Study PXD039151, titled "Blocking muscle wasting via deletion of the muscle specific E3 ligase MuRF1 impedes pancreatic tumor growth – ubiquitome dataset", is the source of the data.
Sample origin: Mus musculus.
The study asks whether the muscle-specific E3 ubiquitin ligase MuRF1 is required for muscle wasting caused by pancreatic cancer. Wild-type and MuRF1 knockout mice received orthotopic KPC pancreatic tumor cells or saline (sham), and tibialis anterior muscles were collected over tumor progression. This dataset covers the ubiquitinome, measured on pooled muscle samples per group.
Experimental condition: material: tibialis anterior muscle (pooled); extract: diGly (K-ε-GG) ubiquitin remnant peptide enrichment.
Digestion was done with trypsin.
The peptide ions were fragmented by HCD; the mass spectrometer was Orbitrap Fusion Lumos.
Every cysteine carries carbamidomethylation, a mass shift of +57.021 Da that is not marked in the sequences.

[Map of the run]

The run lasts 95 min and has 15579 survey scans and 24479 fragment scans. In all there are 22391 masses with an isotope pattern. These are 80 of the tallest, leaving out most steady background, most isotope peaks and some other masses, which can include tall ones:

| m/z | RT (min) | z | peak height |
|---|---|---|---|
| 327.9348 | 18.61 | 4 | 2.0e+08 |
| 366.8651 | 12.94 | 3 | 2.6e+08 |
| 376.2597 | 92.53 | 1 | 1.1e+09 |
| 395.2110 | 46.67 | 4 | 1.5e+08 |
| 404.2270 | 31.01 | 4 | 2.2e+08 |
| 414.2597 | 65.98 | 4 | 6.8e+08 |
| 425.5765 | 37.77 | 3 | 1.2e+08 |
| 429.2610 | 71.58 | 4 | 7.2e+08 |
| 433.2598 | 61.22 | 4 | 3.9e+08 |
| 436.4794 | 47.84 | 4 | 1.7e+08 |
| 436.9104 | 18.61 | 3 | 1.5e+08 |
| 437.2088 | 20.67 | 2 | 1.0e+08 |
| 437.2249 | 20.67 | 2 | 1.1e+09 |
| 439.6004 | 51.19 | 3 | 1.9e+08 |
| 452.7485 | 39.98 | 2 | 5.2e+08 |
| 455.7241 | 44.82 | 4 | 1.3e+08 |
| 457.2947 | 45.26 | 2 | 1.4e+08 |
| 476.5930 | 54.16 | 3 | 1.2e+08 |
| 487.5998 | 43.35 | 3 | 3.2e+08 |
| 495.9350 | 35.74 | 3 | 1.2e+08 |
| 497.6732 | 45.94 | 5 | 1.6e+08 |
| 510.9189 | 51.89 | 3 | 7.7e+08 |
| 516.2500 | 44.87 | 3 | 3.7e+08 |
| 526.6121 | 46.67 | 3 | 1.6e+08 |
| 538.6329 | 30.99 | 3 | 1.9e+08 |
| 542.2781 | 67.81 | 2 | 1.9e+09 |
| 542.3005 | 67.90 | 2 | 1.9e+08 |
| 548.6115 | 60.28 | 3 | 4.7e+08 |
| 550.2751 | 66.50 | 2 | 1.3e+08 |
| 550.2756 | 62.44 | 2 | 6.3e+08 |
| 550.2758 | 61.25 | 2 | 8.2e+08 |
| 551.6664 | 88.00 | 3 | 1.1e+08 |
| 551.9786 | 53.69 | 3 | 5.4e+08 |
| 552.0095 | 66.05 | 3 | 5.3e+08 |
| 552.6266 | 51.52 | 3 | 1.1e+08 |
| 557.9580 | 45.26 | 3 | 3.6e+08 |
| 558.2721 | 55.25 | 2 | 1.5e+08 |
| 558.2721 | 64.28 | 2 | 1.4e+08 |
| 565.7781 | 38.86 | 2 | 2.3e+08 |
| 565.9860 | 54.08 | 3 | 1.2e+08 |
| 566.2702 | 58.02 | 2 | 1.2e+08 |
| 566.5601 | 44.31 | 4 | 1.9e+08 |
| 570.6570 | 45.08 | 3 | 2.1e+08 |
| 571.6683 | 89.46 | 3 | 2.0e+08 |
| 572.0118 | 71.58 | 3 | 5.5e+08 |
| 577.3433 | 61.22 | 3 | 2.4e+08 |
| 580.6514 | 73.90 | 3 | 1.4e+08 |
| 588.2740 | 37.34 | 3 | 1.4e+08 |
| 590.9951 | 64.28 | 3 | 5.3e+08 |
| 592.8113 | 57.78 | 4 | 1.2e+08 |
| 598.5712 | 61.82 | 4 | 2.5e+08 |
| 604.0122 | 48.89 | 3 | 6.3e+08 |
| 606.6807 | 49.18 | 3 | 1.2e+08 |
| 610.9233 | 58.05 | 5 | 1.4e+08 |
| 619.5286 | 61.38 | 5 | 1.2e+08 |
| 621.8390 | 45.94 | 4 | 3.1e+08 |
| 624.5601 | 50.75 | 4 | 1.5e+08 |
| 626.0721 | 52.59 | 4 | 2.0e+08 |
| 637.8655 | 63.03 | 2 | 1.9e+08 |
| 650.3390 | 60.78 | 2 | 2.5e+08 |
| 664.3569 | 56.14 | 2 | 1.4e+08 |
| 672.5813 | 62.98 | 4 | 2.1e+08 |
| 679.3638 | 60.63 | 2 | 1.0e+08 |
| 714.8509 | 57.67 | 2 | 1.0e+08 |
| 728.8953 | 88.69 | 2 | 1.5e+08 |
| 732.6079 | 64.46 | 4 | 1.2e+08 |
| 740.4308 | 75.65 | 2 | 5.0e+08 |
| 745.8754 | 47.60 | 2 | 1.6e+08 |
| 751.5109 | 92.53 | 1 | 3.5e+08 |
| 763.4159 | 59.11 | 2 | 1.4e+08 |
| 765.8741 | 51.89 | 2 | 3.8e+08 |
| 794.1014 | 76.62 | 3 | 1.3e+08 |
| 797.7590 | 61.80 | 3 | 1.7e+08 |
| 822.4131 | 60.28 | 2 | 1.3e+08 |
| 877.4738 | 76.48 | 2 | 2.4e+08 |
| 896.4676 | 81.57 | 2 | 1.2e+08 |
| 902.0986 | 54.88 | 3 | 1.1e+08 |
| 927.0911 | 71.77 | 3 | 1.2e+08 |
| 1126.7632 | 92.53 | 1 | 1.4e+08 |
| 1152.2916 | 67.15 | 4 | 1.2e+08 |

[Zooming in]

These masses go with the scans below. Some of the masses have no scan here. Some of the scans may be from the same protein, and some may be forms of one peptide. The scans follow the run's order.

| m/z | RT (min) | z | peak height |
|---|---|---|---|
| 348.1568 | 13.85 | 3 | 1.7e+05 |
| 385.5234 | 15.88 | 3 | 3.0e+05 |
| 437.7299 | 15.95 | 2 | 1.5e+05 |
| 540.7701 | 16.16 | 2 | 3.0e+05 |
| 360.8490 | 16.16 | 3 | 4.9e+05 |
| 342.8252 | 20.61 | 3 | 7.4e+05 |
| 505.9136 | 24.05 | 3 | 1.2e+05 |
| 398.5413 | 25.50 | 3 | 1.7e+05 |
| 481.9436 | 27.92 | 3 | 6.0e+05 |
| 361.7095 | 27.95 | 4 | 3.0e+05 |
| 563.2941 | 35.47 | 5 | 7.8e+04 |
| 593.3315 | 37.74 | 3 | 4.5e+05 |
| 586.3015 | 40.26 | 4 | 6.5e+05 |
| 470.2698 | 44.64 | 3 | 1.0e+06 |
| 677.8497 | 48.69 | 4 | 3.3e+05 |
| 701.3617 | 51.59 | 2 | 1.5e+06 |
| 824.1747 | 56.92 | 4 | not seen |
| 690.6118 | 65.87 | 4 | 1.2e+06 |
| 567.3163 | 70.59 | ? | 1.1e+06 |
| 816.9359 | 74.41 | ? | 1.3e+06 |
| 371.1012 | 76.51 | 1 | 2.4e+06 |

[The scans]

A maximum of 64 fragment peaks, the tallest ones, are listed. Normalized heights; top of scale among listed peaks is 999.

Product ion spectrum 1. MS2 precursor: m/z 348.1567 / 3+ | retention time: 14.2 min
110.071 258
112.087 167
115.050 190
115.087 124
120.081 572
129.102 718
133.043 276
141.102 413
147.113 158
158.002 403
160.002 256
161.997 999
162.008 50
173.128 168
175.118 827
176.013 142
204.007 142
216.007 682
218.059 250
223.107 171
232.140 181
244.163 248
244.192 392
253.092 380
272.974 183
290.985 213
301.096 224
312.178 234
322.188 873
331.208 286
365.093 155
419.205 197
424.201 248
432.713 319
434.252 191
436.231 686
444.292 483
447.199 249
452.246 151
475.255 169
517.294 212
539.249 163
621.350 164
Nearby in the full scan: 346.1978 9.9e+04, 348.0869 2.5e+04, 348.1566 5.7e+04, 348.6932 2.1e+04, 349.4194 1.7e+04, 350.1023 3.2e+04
Explained peaks:
* 112.09 = imm. R-NH3
* 120.08 = imm. F
* 133.04 = a1
* 175.12 = y1
* 218.06 = b2
* 301.10 = b3-CH4SO
* 322.19 = y2
* 365.09 = b3
* 419.21 = y3-NH3
* 436.23 = y3
* 447.20 = GM[Oxidation]K[GG] internal
Candidate: CGM[Oxidation]K[GG]NFR (prob. 0.98)
Source protein: Ubiquitin-conjugating enzyme E2 L3 (Ube2l3, P68037)

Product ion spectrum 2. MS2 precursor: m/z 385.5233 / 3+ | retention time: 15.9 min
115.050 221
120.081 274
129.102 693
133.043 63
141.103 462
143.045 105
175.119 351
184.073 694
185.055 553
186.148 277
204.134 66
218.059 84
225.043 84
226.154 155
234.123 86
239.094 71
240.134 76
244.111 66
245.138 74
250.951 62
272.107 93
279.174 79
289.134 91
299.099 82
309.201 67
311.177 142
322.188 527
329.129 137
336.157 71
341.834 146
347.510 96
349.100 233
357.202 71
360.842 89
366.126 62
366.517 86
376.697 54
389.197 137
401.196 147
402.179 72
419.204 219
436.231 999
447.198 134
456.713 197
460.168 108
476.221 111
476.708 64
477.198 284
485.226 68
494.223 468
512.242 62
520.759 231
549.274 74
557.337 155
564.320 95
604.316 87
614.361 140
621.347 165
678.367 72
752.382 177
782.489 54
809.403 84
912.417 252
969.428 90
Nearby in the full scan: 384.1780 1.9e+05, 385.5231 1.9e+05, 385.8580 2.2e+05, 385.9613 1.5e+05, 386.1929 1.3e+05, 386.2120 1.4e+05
Against scan 1, the neutral mass is about 112.10 Da heavier. Recurring here: scan 1's y1, y2 and y3. Moved by the same mass: that scan's b3 to 477.20 (b4 here).
Explained peaks:
* 120.08 = imm. F
* 133.04 = imm. C(cam)
* 175.12 = y1
* 272.11 = b2-NH3
* 289.13 = b2
* 322.19 = y2
* 329.13 = b3-NH3
* 349.10 = CGM internal
* 419.20 = y3-NH3
* 436.23 = y3
* 460.17 = b4-NH3
* 477.20 = b4
* 678.37 = y4
* 809.40 = y5
Candidate: KCGMK[GG]NFR (prob. 0.99)
Source protein: Ubiquitin-conjugating enzyme E2 L3 (Ube2l3, P68037)

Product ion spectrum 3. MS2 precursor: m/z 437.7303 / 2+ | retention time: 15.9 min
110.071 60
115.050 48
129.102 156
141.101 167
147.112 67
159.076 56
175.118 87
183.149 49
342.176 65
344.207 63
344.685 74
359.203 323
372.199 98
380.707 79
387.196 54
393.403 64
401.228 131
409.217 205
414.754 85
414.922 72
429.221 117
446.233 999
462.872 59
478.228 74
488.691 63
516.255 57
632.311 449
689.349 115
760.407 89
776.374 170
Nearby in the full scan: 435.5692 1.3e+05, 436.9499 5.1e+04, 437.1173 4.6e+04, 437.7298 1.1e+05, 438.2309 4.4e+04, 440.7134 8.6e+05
Explained peaks:
* 115.05 = b2
* 175.12 = y1
* 372.20 = GKW internal
* 380.71 = y6^2+
* 401.23 = a4
* 409.22 = y7^2+
* 429.22 = b4
* 446.23 = y4
* 632.31 = y5
* 760.41 = y6
Candidate: GGKWPSSR (prob. 0.95)
Source protein: RNA-binding protein 7 (Rbm7, Q9CQT2)

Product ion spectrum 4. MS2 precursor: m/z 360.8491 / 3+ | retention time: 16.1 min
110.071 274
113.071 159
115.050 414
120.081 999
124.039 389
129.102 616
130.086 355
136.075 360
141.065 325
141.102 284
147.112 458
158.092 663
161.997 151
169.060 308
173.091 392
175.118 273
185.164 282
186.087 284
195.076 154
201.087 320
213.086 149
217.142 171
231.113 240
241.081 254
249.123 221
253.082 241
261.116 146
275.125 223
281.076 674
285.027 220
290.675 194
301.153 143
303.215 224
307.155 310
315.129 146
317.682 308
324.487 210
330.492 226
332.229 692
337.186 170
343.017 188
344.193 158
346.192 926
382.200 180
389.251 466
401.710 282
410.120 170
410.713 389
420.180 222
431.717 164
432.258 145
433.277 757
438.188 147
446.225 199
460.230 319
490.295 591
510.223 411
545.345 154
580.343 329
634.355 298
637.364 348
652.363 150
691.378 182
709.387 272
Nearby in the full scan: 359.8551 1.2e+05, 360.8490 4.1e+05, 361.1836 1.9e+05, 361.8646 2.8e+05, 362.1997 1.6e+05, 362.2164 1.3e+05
Explained peaks:
* 120.08 = imm. F
* 129.10 = y1-H2O
* 130.09 = y1-NH3
* 147.11 = y1
* 158.09 = a2
* 169.06 = b2-NH3
* 186.09 = b2
* 315.13 = b3
* 389.25 = y2
* 490.30 = y3
* 637.36 = y4
Candidate: NAEEFTK[GG]K (prob. 0.99)
Source protein: Ubiquitin-conjugating enzyme E2 L3 (Ube2l3, P68037)

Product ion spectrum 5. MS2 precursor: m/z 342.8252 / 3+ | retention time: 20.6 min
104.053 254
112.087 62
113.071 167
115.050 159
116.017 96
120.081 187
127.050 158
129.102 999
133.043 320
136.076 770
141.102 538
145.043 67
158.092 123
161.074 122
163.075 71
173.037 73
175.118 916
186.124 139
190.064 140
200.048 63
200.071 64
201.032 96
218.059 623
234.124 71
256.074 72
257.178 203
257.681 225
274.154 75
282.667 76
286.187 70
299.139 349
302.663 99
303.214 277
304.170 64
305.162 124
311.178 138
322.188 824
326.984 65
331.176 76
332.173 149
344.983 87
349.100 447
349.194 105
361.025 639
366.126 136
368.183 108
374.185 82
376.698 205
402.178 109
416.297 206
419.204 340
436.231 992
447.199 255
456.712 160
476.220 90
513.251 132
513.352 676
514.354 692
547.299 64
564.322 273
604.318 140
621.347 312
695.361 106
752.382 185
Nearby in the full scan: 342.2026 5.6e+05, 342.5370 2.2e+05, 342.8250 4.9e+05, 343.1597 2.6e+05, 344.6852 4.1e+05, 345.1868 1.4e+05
Relative to scan 1, this peptide measures about 15.99 Da lighter. Shared peaks include that scan's b2, y1, y2 and y3. Shifted by that mass: scan 1's b3 to 349.10.
Explained peaks:
* 104.05 = imm. M
* 112.09 = imm. R-NH3
* 120.08 = imm. F
* 133.04 = a1
* 158.09 = y1-NH3
* 175.12 = y1
* 190.06 = a2
* 200.05 = b2-H2O
* 218.06 = b2
* 305.16 = y2-NH3
* 322.19 = y2
* 331.18 = y4-NH3^2+
* 349.10 = b3
* 419.20 = y3-NH3
* 436.23 = y3
Candidate: CGMK[GG]NFR (prob. 0.99)
Source protein: Ubiquitin-conjugating enzyme E2 L3 (Ube2l3, P68037)

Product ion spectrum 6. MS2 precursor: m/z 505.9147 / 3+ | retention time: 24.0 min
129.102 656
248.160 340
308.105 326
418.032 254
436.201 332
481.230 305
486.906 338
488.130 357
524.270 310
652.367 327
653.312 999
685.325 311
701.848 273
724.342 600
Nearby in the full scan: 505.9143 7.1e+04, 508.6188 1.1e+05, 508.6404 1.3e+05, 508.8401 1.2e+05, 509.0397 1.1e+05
Explained peaks:
* 129.10 = y1-H2O
* 248.16 = y2
* 308.11 = FC internal
* 436.20 = b3
* 524.27 = y4
* 653.31 = y5
* 724.34 = y6
Candidate: KFCK[GG]NAEEFTK (prob. 0.95)
Source protein: Ubiquitin-conjugating enzyme E2 L3 (Ube2l3, P68037)

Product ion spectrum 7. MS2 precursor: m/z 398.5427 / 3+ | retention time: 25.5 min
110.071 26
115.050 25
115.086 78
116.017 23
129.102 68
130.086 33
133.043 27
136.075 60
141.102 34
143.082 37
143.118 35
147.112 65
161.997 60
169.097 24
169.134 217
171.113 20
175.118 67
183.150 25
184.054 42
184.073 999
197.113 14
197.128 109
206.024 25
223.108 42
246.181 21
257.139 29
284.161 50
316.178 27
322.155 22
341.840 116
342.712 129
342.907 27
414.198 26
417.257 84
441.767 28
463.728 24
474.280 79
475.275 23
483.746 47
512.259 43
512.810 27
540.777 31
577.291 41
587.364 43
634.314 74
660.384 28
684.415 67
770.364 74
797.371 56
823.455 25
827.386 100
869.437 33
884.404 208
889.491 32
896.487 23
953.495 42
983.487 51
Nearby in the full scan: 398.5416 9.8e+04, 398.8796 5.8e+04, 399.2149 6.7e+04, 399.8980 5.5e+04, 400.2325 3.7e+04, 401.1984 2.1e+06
Explained peaks:
* 133.04 = imm. C(cam)
* 136.08 = imm. Y
* 175.12 = y1
* 183.15 = a2
* 417.26 = y2
* 474.28 = y3
* 634.31 = y4
* 797.37 = y5
* 884.40 = y6
* 983.49 = y7
Candidate: IPVSYCGK[GG]R (prob. 0.99)
Source protein: F-box only protein 40 (Fbxo40, P62932)

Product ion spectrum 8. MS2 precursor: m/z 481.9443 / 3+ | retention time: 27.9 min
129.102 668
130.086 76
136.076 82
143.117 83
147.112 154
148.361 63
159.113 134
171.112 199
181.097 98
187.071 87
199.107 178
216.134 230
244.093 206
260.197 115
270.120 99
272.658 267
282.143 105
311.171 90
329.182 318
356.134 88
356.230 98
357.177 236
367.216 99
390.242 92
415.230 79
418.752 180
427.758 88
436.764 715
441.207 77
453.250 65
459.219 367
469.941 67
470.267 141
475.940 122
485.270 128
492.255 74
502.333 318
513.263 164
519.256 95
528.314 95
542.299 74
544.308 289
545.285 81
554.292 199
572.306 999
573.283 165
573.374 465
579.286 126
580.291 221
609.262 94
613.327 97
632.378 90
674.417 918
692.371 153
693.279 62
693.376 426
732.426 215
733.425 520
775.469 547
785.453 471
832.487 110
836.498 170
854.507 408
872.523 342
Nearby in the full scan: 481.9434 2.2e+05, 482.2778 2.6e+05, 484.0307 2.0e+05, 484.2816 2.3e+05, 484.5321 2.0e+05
Explained peaks:
* 129.10 = y1-H2O
* 130.09 = y1-NH3
* 143.12 = GI-CO internal
* 147.11 = y1
* 171.11 = GI internal
* 187.07 = GE internal
* 199.11 = b2-NH3
* 216.13 = b2
* 244.09 = GEG internal
* 260.20 = y2
* 356.23 = K[GG]L internal
* 357.18 = GEGI internal
* 415.23 = TAK[GG] internal
* 427.76 = y7-H2O^2+
* 436.76 = y7^2+
* 441.21 = b5-H2O
* 459.22 = b5
* 475.94 = precursor-H2O^3+
* 502.33 = y3
* 528.31 = TAK[GG]L internal
* 544.31 = a6
* 554.29 = b6-H2O
* 572.31 = b6
* 573.37 = y4
* 613.33 = PTTAK[GG] internal
* 674.42 = y5
* 775.47 = y6
* 854.51 = y7-H2O
* 872.52 = y7
Candidate: SKGEGIPTTAK[GG]LK (prob. 0.99)
Source protein: Voltage-dependent L-type calcium channel subunit alpha-1S (Cacna1s, Q02789)

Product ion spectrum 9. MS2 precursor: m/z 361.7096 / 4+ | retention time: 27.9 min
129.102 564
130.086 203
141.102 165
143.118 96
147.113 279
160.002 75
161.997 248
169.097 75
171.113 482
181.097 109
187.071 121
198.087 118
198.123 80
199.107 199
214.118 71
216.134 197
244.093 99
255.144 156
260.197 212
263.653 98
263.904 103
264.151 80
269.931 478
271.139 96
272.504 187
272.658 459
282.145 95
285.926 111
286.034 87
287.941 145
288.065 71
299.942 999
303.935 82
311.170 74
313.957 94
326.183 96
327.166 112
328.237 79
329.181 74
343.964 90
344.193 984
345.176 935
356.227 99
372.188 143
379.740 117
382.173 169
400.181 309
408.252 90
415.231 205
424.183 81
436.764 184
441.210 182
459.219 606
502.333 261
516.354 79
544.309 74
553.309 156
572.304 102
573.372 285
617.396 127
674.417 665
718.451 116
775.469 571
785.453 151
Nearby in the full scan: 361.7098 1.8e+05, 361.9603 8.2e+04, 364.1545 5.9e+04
Same neutral mass as scan 8, at another charge and at about the same time. Shared peaks include scan 8's b6, y1, y2, y3, y4, y5, y6 and y7^2+.
Explained peaks:
* 129.10 = y1-H2O
* 130.09 = y1-NH3
* 147.11 = y1
* 198.12 = b2-H2O
* 199.11 = b2-NH3
* 216.13 = b2
* 244.09 = GEG internal
* 255.14 = b3-H2O
* 260.20 = y2
* 372.19 = KGEG internal
* 415.23 = TAK[GG] internal
* 436.76 = y7^2+
* 441.21 = b5-H2O
* 459.22 = b5
* 502.33 = y3
* 544.31 = a6
* 572.30 = b6
* 573.37 = y4
* 674.42 = y5
* 775.47 = y6
Candidate: SKGEGIPTTAK[GG]LK (prob. 0.99)
Source protein: Voltage-dependent L-type calcium channel subunit alpha-1S (Cacna1s, Q02789)

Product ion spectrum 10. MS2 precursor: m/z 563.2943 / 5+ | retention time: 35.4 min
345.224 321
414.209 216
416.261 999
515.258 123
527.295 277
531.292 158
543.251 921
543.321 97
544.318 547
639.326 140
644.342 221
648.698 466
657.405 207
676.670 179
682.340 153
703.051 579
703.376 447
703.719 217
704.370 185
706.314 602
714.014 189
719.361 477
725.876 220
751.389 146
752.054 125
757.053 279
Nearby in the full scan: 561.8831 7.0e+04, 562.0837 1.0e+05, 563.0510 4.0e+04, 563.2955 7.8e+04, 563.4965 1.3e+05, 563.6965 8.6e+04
Explained peaks:
* 345.22 = y3
* 414.21 = b3
* 416.26 = y4
* 515.26 = a4
* 527.30 = y5-NH3
* 543.25 = b4
* 544.32 = y5
* 648.70 = y16^3+
* 657.41 = y6
* 676.67 = b15^3+
* 703.05 = y17^3+
* 706.31 = b5
* 719.36 = b16^3+
* 757.05 = b17^3+
Candidate: RQEEYYGYRPK[GG]KDTVQIQAGLR (prob. 0.45); RQEEYYGYRPKK[GG]DTVQIQAGLR (prob. 0.45)
Too few site-determining ions to place the modification firmly.
Source protein: Voltage-dependent L-type calcium channel subunit alpha-1S (Cacna1s, Q02789)

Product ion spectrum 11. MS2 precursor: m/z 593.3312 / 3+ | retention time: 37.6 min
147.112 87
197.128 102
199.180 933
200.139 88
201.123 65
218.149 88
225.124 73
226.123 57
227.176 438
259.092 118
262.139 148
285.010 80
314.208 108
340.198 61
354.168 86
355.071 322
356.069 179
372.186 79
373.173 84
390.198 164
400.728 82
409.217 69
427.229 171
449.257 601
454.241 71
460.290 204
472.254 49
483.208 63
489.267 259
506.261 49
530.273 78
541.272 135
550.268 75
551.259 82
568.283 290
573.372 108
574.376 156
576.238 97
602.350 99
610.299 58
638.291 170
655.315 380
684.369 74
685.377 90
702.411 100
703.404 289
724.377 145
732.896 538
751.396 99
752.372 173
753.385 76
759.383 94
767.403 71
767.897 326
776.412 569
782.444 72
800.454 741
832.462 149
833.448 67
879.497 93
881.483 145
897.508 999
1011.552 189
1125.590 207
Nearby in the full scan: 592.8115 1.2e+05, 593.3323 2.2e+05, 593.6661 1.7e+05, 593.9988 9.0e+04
Explained peaks:
* 147.11 = y1
* 199.18 = a2
* 201.12 = IS internal
* 227.18 = b2
* 262.14 = y2
* 314.21 = b3
* 340.20 = PK[GG] internal
* 372.19 = y3-H2O
* 373.17 = y3-NH3
* 390.20 = y3
* 400.73 = y7^2+
* 409.22 = SPK[GG]-H2O internal
* 427.23 = SPK[GG] internal
* 449.26 = y8^2+
* 454.24 = PK[GG]N internal
* 489.27 = y4
* 541.27 = SPK[GG]N internal
* 568.28 = PK[GG]NN internal
* 602.35 = y5
* 684.37 = y11^2+
* 703.40 = y6
* 724.38 = y12-NH3^2+
* 732.90 = y12^2+
* 767.40 = y13-H2O^2+
* 767.90 = y13-NH3^2+
* 776.41 = y13^2+
* 782.44 = y7-H2O
* 800.45 = y7
* 879.50 = y8-H2O
* 881.48 = b7
* 897.51 = y8
* 1011.55 = y9
* 1125.59 = y10
Candidate: IISPK[GG]NNPPTIVQDK (prob. 0.99)
Source protein: TOM1-like protein 2 (Tom1l2, Q5SRX1)

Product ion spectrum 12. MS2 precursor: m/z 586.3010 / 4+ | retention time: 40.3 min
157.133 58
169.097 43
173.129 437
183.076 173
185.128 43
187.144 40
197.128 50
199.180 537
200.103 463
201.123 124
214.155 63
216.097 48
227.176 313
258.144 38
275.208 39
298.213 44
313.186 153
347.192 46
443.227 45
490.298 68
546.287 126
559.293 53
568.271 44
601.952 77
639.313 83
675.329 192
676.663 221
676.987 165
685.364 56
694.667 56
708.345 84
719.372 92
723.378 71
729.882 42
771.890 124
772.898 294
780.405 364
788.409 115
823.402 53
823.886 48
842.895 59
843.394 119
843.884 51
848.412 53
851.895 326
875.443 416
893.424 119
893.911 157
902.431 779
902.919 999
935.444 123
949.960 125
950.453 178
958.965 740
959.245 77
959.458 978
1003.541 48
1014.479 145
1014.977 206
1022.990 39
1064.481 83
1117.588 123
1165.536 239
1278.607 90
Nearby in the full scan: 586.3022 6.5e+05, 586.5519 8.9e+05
Explained peaks:
* 157.13 = LA-CO internal
* 185.13 = LA internal
* 199.18 = a2
* 200.10 = AQ internal
* 216.10 = NT internal
* 227.18 = b2
* 275.21 = y2
* 298.21 = b3
* 313.19 = LAQ internal
* 490.30 = y4
* 568.27 = y15^3+
* 601.95 = y16^3+
* 708.35 = y12^2+
* 719.37 = y6
* 823.40 = y14^2+
* 842.90 = y15-H2O^2+
* 843.39 = y15-NH3^2+
* 848.41 = y7
* 851.90 = y15^2+
* 893.42 = y16-H2O^2+
* 893.91 = y16-NH3^2+
* 902.43 = y16^2+
* 935.44 = y8
* 949.96 = y17-H2O^2+
* 950.45 = y17-NH3^2+
* 958.97 = y17^2+
* 959.46 = y17^2+ 13C
* 1014.48 = y18-NH3^2+
* 1014.98 = y18-NH3^2+ 13C
* 1022.99 = y18^2+
* 1064.48 = y9
* 1165.54 = y10
* 1278.61 = y11
Candidate: ILAQITGTEHLTESENDNTKK (prob. 0.99)
Source protein: PDZ and LIM domain 5 (Pdlim5, Q9CRA2)

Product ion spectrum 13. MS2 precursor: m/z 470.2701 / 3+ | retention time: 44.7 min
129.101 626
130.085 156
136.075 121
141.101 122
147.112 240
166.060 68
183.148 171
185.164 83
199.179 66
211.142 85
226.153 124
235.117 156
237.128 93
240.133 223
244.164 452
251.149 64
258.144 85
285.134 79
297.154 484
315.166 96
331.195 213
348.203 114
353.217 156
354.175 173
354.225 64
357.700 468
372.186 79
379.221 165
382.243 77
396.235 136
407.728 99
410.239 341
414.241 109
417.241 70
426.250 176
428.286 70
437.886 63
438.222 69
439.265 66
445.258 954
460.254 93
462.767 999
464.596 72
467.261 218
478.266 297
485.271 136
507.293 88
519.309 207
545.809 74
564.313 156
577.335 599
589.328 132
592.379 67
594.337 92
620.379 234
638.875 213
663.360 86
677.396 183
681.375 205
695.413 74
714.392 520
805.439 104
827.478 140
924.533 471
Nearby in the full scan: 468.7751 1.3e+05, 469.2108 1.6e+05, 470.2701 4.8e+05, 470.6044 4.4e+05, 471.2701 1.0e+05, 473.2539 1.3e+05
Explained peaks:
* 129.10 = y1-H2O
* 130.09 = y1-NH3
* 147.11 = y1
* 183.15 = IP-CO internal
* 211.14 = IP internal
* 226.15 = y2-H2O
* 244.16 = y2
* 251.15 = LH internal
* 331.20 = y3
* 348.20 = b5^2+
* 354.18 = b2-H2O
* 357.70 = y6^2+
* 372.19 = b2
* 407.73 = b6-H2O^2+
* 414.24 = y7^2+
* 460.25 = y4-H2O
* 462.77 = y8^2+
* 464.60 = precursor-NH3^3+
* 467.26 = b3-H2O
* 478.27 = y4
* 485.27 = b3
* 519.31 = y9^2+
* 564.31 = b4-H2O
* 577.34 = y5
* 594.34 = PLHVF internal
* 677.40 = b5-H2O
* 681.38 = PLHVFS internal
* 695.41 = b5
* 714.39 = y6
* 827.48 = y7
* 924.53 = y8
Candidate: EK[GG]IPLHVFSPK (prob. 0.99)
Source protein: PDZ and LIM domain 5 (Pdlim5, Q9CRA2)

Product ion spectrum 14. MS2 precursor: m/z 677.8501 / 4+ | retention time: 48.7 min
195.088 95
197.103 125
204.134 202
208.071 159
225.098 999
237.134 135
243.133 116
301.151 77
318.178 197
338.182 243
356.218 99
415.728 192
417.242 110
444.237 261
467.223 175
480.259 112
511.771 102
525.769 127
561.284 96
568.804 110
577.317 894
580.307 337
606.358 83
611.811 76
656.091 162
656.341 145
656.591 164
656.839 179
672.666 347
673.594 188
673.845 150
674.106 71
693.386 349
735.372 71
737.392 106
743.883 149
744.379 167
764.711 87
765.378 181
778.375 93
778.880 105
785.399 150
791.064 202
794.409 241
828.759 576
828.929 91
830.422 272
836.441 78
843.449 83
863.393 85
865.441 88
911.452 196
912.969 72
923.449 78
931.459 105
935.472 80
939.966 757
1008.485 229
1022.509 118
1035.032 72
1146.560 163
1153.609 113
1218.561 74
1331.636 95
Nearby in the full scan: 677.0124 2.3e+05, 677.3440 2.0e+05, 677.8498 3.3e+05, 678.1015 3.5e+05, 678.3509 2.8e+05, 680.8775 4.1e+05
Explained peaks:
* 195.09 = HG internal
* 197.10 = a2
* 204.13 = y2
* 225.10 = b2
* 243.13 = IE internal
* 301.15 = y3-NH3
* 318.18 = y3
* 338.18 = b3
* 356.22 = IEI internal
* 415.73 = b7^2+
* 417.24 = y4
* 444.24 = b8^2+
* 467.22 = b4
* 525.77 = b9^2+
* 561.28 = b10^2+
* 568.80 = y11-NH3^2+
* 577.32 = y11^2+
* 580.31 = b5
* 611.81 = b11^2+
* 656.09 = y24^4+
* 656.34 = y24^4+ 13C
* 656.59 = y24^4+ 13C2
* 656.84 = y24^4+ 13C3
* 672.67 = y19^3+
* 673.59 = precursor-NH3^4+
* 673.85 = precursor-NH3^4+ 13C
* 693.39 = b6
* 735.37 = y14-NH3^2+
* 743.88 = y14^2+
* 744.38 = y14^2+ 13C
* 764.71 = b21^3+
* 778.38 = b14^2+
* 778.88 = b14^2+ 13C
* 785.40 = y15-H2O^2+
* 791.06 = y22^3+
* 794.41 = y15^2+
* 828.76 = y23^3+
* 843.45 = y8
* 911.45 = y17^2+
* 931.46 = y18-NH3^2+
* 939.97 = y18^2+
* 1008.49 = y19^2+
* 1146.56 = b21^2+
* 1153.61 = y11
Candidate: SHIEIIHGYATFADGPRPTVEVNGK (prob. 0.99)
Source protein: Glutathione reductase, mitochondrial (Gsr, P47791)

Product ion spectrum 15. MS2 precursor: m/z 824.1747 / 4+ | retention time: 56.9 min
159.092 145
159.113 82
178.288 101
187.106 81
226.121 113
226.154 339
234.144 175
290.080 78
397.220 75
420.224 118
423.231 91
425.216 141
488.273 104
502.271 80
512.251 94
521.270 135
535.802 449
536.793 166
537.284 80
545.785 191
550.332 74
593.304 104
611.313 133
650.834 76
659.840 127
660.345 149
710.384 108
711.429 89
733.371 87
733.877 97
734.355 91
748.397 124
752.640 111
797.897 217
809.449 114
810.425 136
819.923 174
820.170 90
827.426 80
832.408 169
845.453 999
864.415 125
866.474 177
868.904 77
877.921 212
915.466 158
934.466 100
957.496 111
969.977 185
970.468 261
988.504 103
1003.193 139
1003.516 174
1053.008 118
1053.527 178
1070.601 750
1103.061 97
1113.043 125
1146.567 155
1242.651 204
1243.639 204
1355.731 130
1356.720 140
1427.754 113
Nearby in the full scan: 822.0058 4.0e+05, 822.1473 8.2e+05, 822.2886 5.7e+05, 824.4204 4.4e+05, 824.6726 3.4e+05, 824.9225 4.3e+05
Explained peaks:
* 159.09 = imm. W
* 159.11 = SV-CO internal
* 187.11 = SV internal
* 226.12 = PQ internal
* 226.15 = PK internal
* 234.14 = y2
* 290.08 = EC internal
* 397.22 = b12^3+
* 420.22 = y3
* 423.23 = y7^2+
* 425.22 = b4
* 502.27 = b10^2+
* 512.25 = b5
* 521.27 = y4
* 535.80 = y9^2+
* 545.79 = b11^2+
* 550.33 = PKPQV internal
* 593.30 = b6-H2O
* 611.31 = b6
* 650.83 = b13-H2O^2+
* 659.84 = b13^2+
* 660.35 = b13^2+ 13C
* 710.38 = b7
* 733.37 = b14^2+
* 733.88 = b14^2+ 13C
* 748.40 = y6
* 797.90 = b15^2+
* 809.45 = b8
* 819.92 = precursor-NH3^4+
* 820.17 = precursor-NH3^4+ 13C
* 827.43 = y7-H2O
* 845.45 = y7
* 866.47 = b9
* 868.90 = b16-H2O^2+
* 877.92 = b16^2+
* 934.47 = b17^2+
* 969.98 = b18^2+
* 988.50 = y17^2+
* 1003.52 = b10
* 1053.01 = y18^2+
* 1070.60 = y9
* 1242.65 = y11
* 1355.73 = y12
Candidate: TSVHSVVVGHSVEFECLALGDPKPQVTWSK (prob. 0.99)
Source protein: Basement membrane-specific heparan sulfate proteoglycan core protein (Hspg2, E9PZ16)

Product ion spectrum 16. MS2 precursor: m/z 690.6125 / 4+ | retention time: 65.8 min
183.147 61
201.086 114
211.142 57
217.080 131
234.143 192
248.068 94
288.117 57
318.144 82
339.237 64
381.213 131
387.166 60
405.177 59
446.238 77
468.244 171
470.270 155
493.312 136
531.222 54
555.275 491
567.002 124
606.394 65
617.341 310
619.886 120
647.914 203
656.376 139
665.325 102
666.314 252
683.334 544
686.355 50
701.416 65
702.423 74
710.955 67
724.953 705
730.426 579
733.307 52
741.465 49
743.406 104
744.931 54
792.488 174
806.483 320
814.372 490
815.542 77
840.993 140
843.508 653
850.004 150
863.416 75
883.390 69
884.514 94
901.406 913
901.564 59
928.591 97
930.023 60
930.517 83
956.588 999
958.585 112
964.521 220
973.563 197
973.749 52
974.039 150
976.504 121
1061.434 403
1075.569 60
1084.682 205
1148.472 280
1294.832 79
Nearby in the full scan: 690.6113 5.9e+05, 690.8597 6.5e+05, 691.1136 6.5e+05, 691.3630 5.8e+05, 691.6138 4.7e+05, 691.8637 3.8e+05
Explained peaks:
* 183.15 = PL-CO internal
* 211.14 = PL internal
* 234.14 = y2
* 248.07 = SC internal
* 318.14 = PGY internal
* 339.24 = IKP internal
* 381.21 = y3
* 405.18 = PGYS internal
* 468.24 = y4
* 470.27 = b4
* 531.22 = y9^2+
* 555.28 = y5
* 567.00 = b15^3+
* 617.34 = b5
* 647.91 = b11^2+
* 665.33 = y6-H2O
* 666.31 = y6-NH3
* 683.33 = y6
* 686.36 = precursor-NH3^4+
* 724.95 = b13^2+
* 730.43 = b6
* 733.31 = y13^2+
* 806.48 = b14^2+
* 814.37 = y7
* 840.99 = b15-H2O^2+
* 843.51 = b7
* 850.00 = b15^2+
* 883.39 = y8-H2O
* 901.41 = y8
* 928.59 = a8
* 930.02 = b16^2+
* 930.52 = b16^2+ 13C
* 956.59 = b8
* 964.52 = b17-H2O^2+
* 1061.43 = y9
* 1084.68 = b9
* 1148.47 = y10
* 1294.83 = b11
Candidate: VRVDFIIIKPLPGYSCSMQSSFSK (prob. 0.99)
Source protein: Glycerophosphocholine phosphodiesterase GPCPD1 (Gpcpd1, Q8C0L9)

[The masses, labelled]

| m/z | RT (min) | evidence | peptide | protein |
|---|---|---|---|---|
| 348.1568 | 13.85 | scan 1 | CGM[Oxidation]K[GG]NFR | Ube2l3 |
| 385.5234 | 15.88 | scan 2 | KCGMK[GG]NFR | Ube2l3 |
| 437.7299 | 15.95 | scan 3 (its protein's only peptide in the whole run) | GGKWPSSR | Rbm7 (rests on one peptide) |
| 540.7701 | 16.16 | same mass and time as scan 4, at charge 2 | NAEEFTK[GG]K | Ube2l3 |
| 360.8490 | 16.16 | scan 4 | NAEEFTK[GG]K | Ube2l3 |
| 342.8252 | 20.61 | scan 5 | CGMK[GG]NFR | Ube2l3 |
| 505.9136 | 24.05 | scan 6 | KFCK[GG]NAEEFTK | Ube2l3 |
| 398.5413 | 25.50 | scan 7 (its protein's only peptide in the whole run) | IPVSYCGK[GG]R | Fbxo40 (rests on one peptide) |
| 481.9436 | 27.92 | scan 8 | SKGEGIPTTAK[GG]LK | Cacna1s |
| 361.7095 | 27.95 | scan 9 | SKGEGIPTTAK[GG]LK | Cacna1s |
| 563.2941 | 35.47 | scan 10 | RQEEYYGYRPK[GG]KDTVQIQAGLR (site uncertain) | Cacna1s |
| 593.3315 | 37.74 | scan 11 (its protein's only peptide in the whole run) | IISPK[GG]NNPPTIVQDK | Tom1l2 (rests on one peptide) |
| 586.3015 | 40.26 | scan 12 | ILAQITGTEHLTESENDNTKK | Pdlim5 |
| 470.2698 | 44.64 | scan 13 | EK[GG]IPLHVFSPK | Pdlim5 |
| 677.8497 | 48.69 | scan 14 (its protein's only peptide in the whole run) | SHIEIIHGYATFADGPRPTVEVNGK | Gsr (rests on one peptide) |
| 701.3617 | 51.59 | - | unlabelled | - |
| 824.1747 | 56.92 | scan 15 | TSVHSVVVGHSVEFECLALGDPKPQVTWSK | Hspg2 |
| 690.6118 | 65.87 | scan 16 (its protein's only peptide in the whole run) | VRVDFIIIKPLPGYSCSMQSSFSK | Gpcpd1 (rests on one peptide) |
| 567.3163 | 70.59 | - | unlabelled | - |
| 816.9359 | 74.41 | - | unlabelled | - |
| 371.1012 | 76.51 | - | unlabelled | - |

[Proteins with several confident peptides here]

- Scans 1, 2, 4, 5 and 6: 4 peptides of Ubiquitin-conjugating enzyme E2 L3 (Ube2l3, P68037). These scans cover residues 16-23 and 135-146 of its 154 residues.
- Scans 8, 9 and 10: 2 peptides of Voltage-dependent L-type calcium channel subunit alpha-1S (Cacna1s, Q02789). These scans cover residues 709-721 and 1539-1560 of its 1852 residues.
- Scans 12 and 13: 2 peptides of PDZ and LIM domain 5 (Pdlim5, Q9CRA2). These scans cover residues 162-182 and 185-195 of its 214 residues.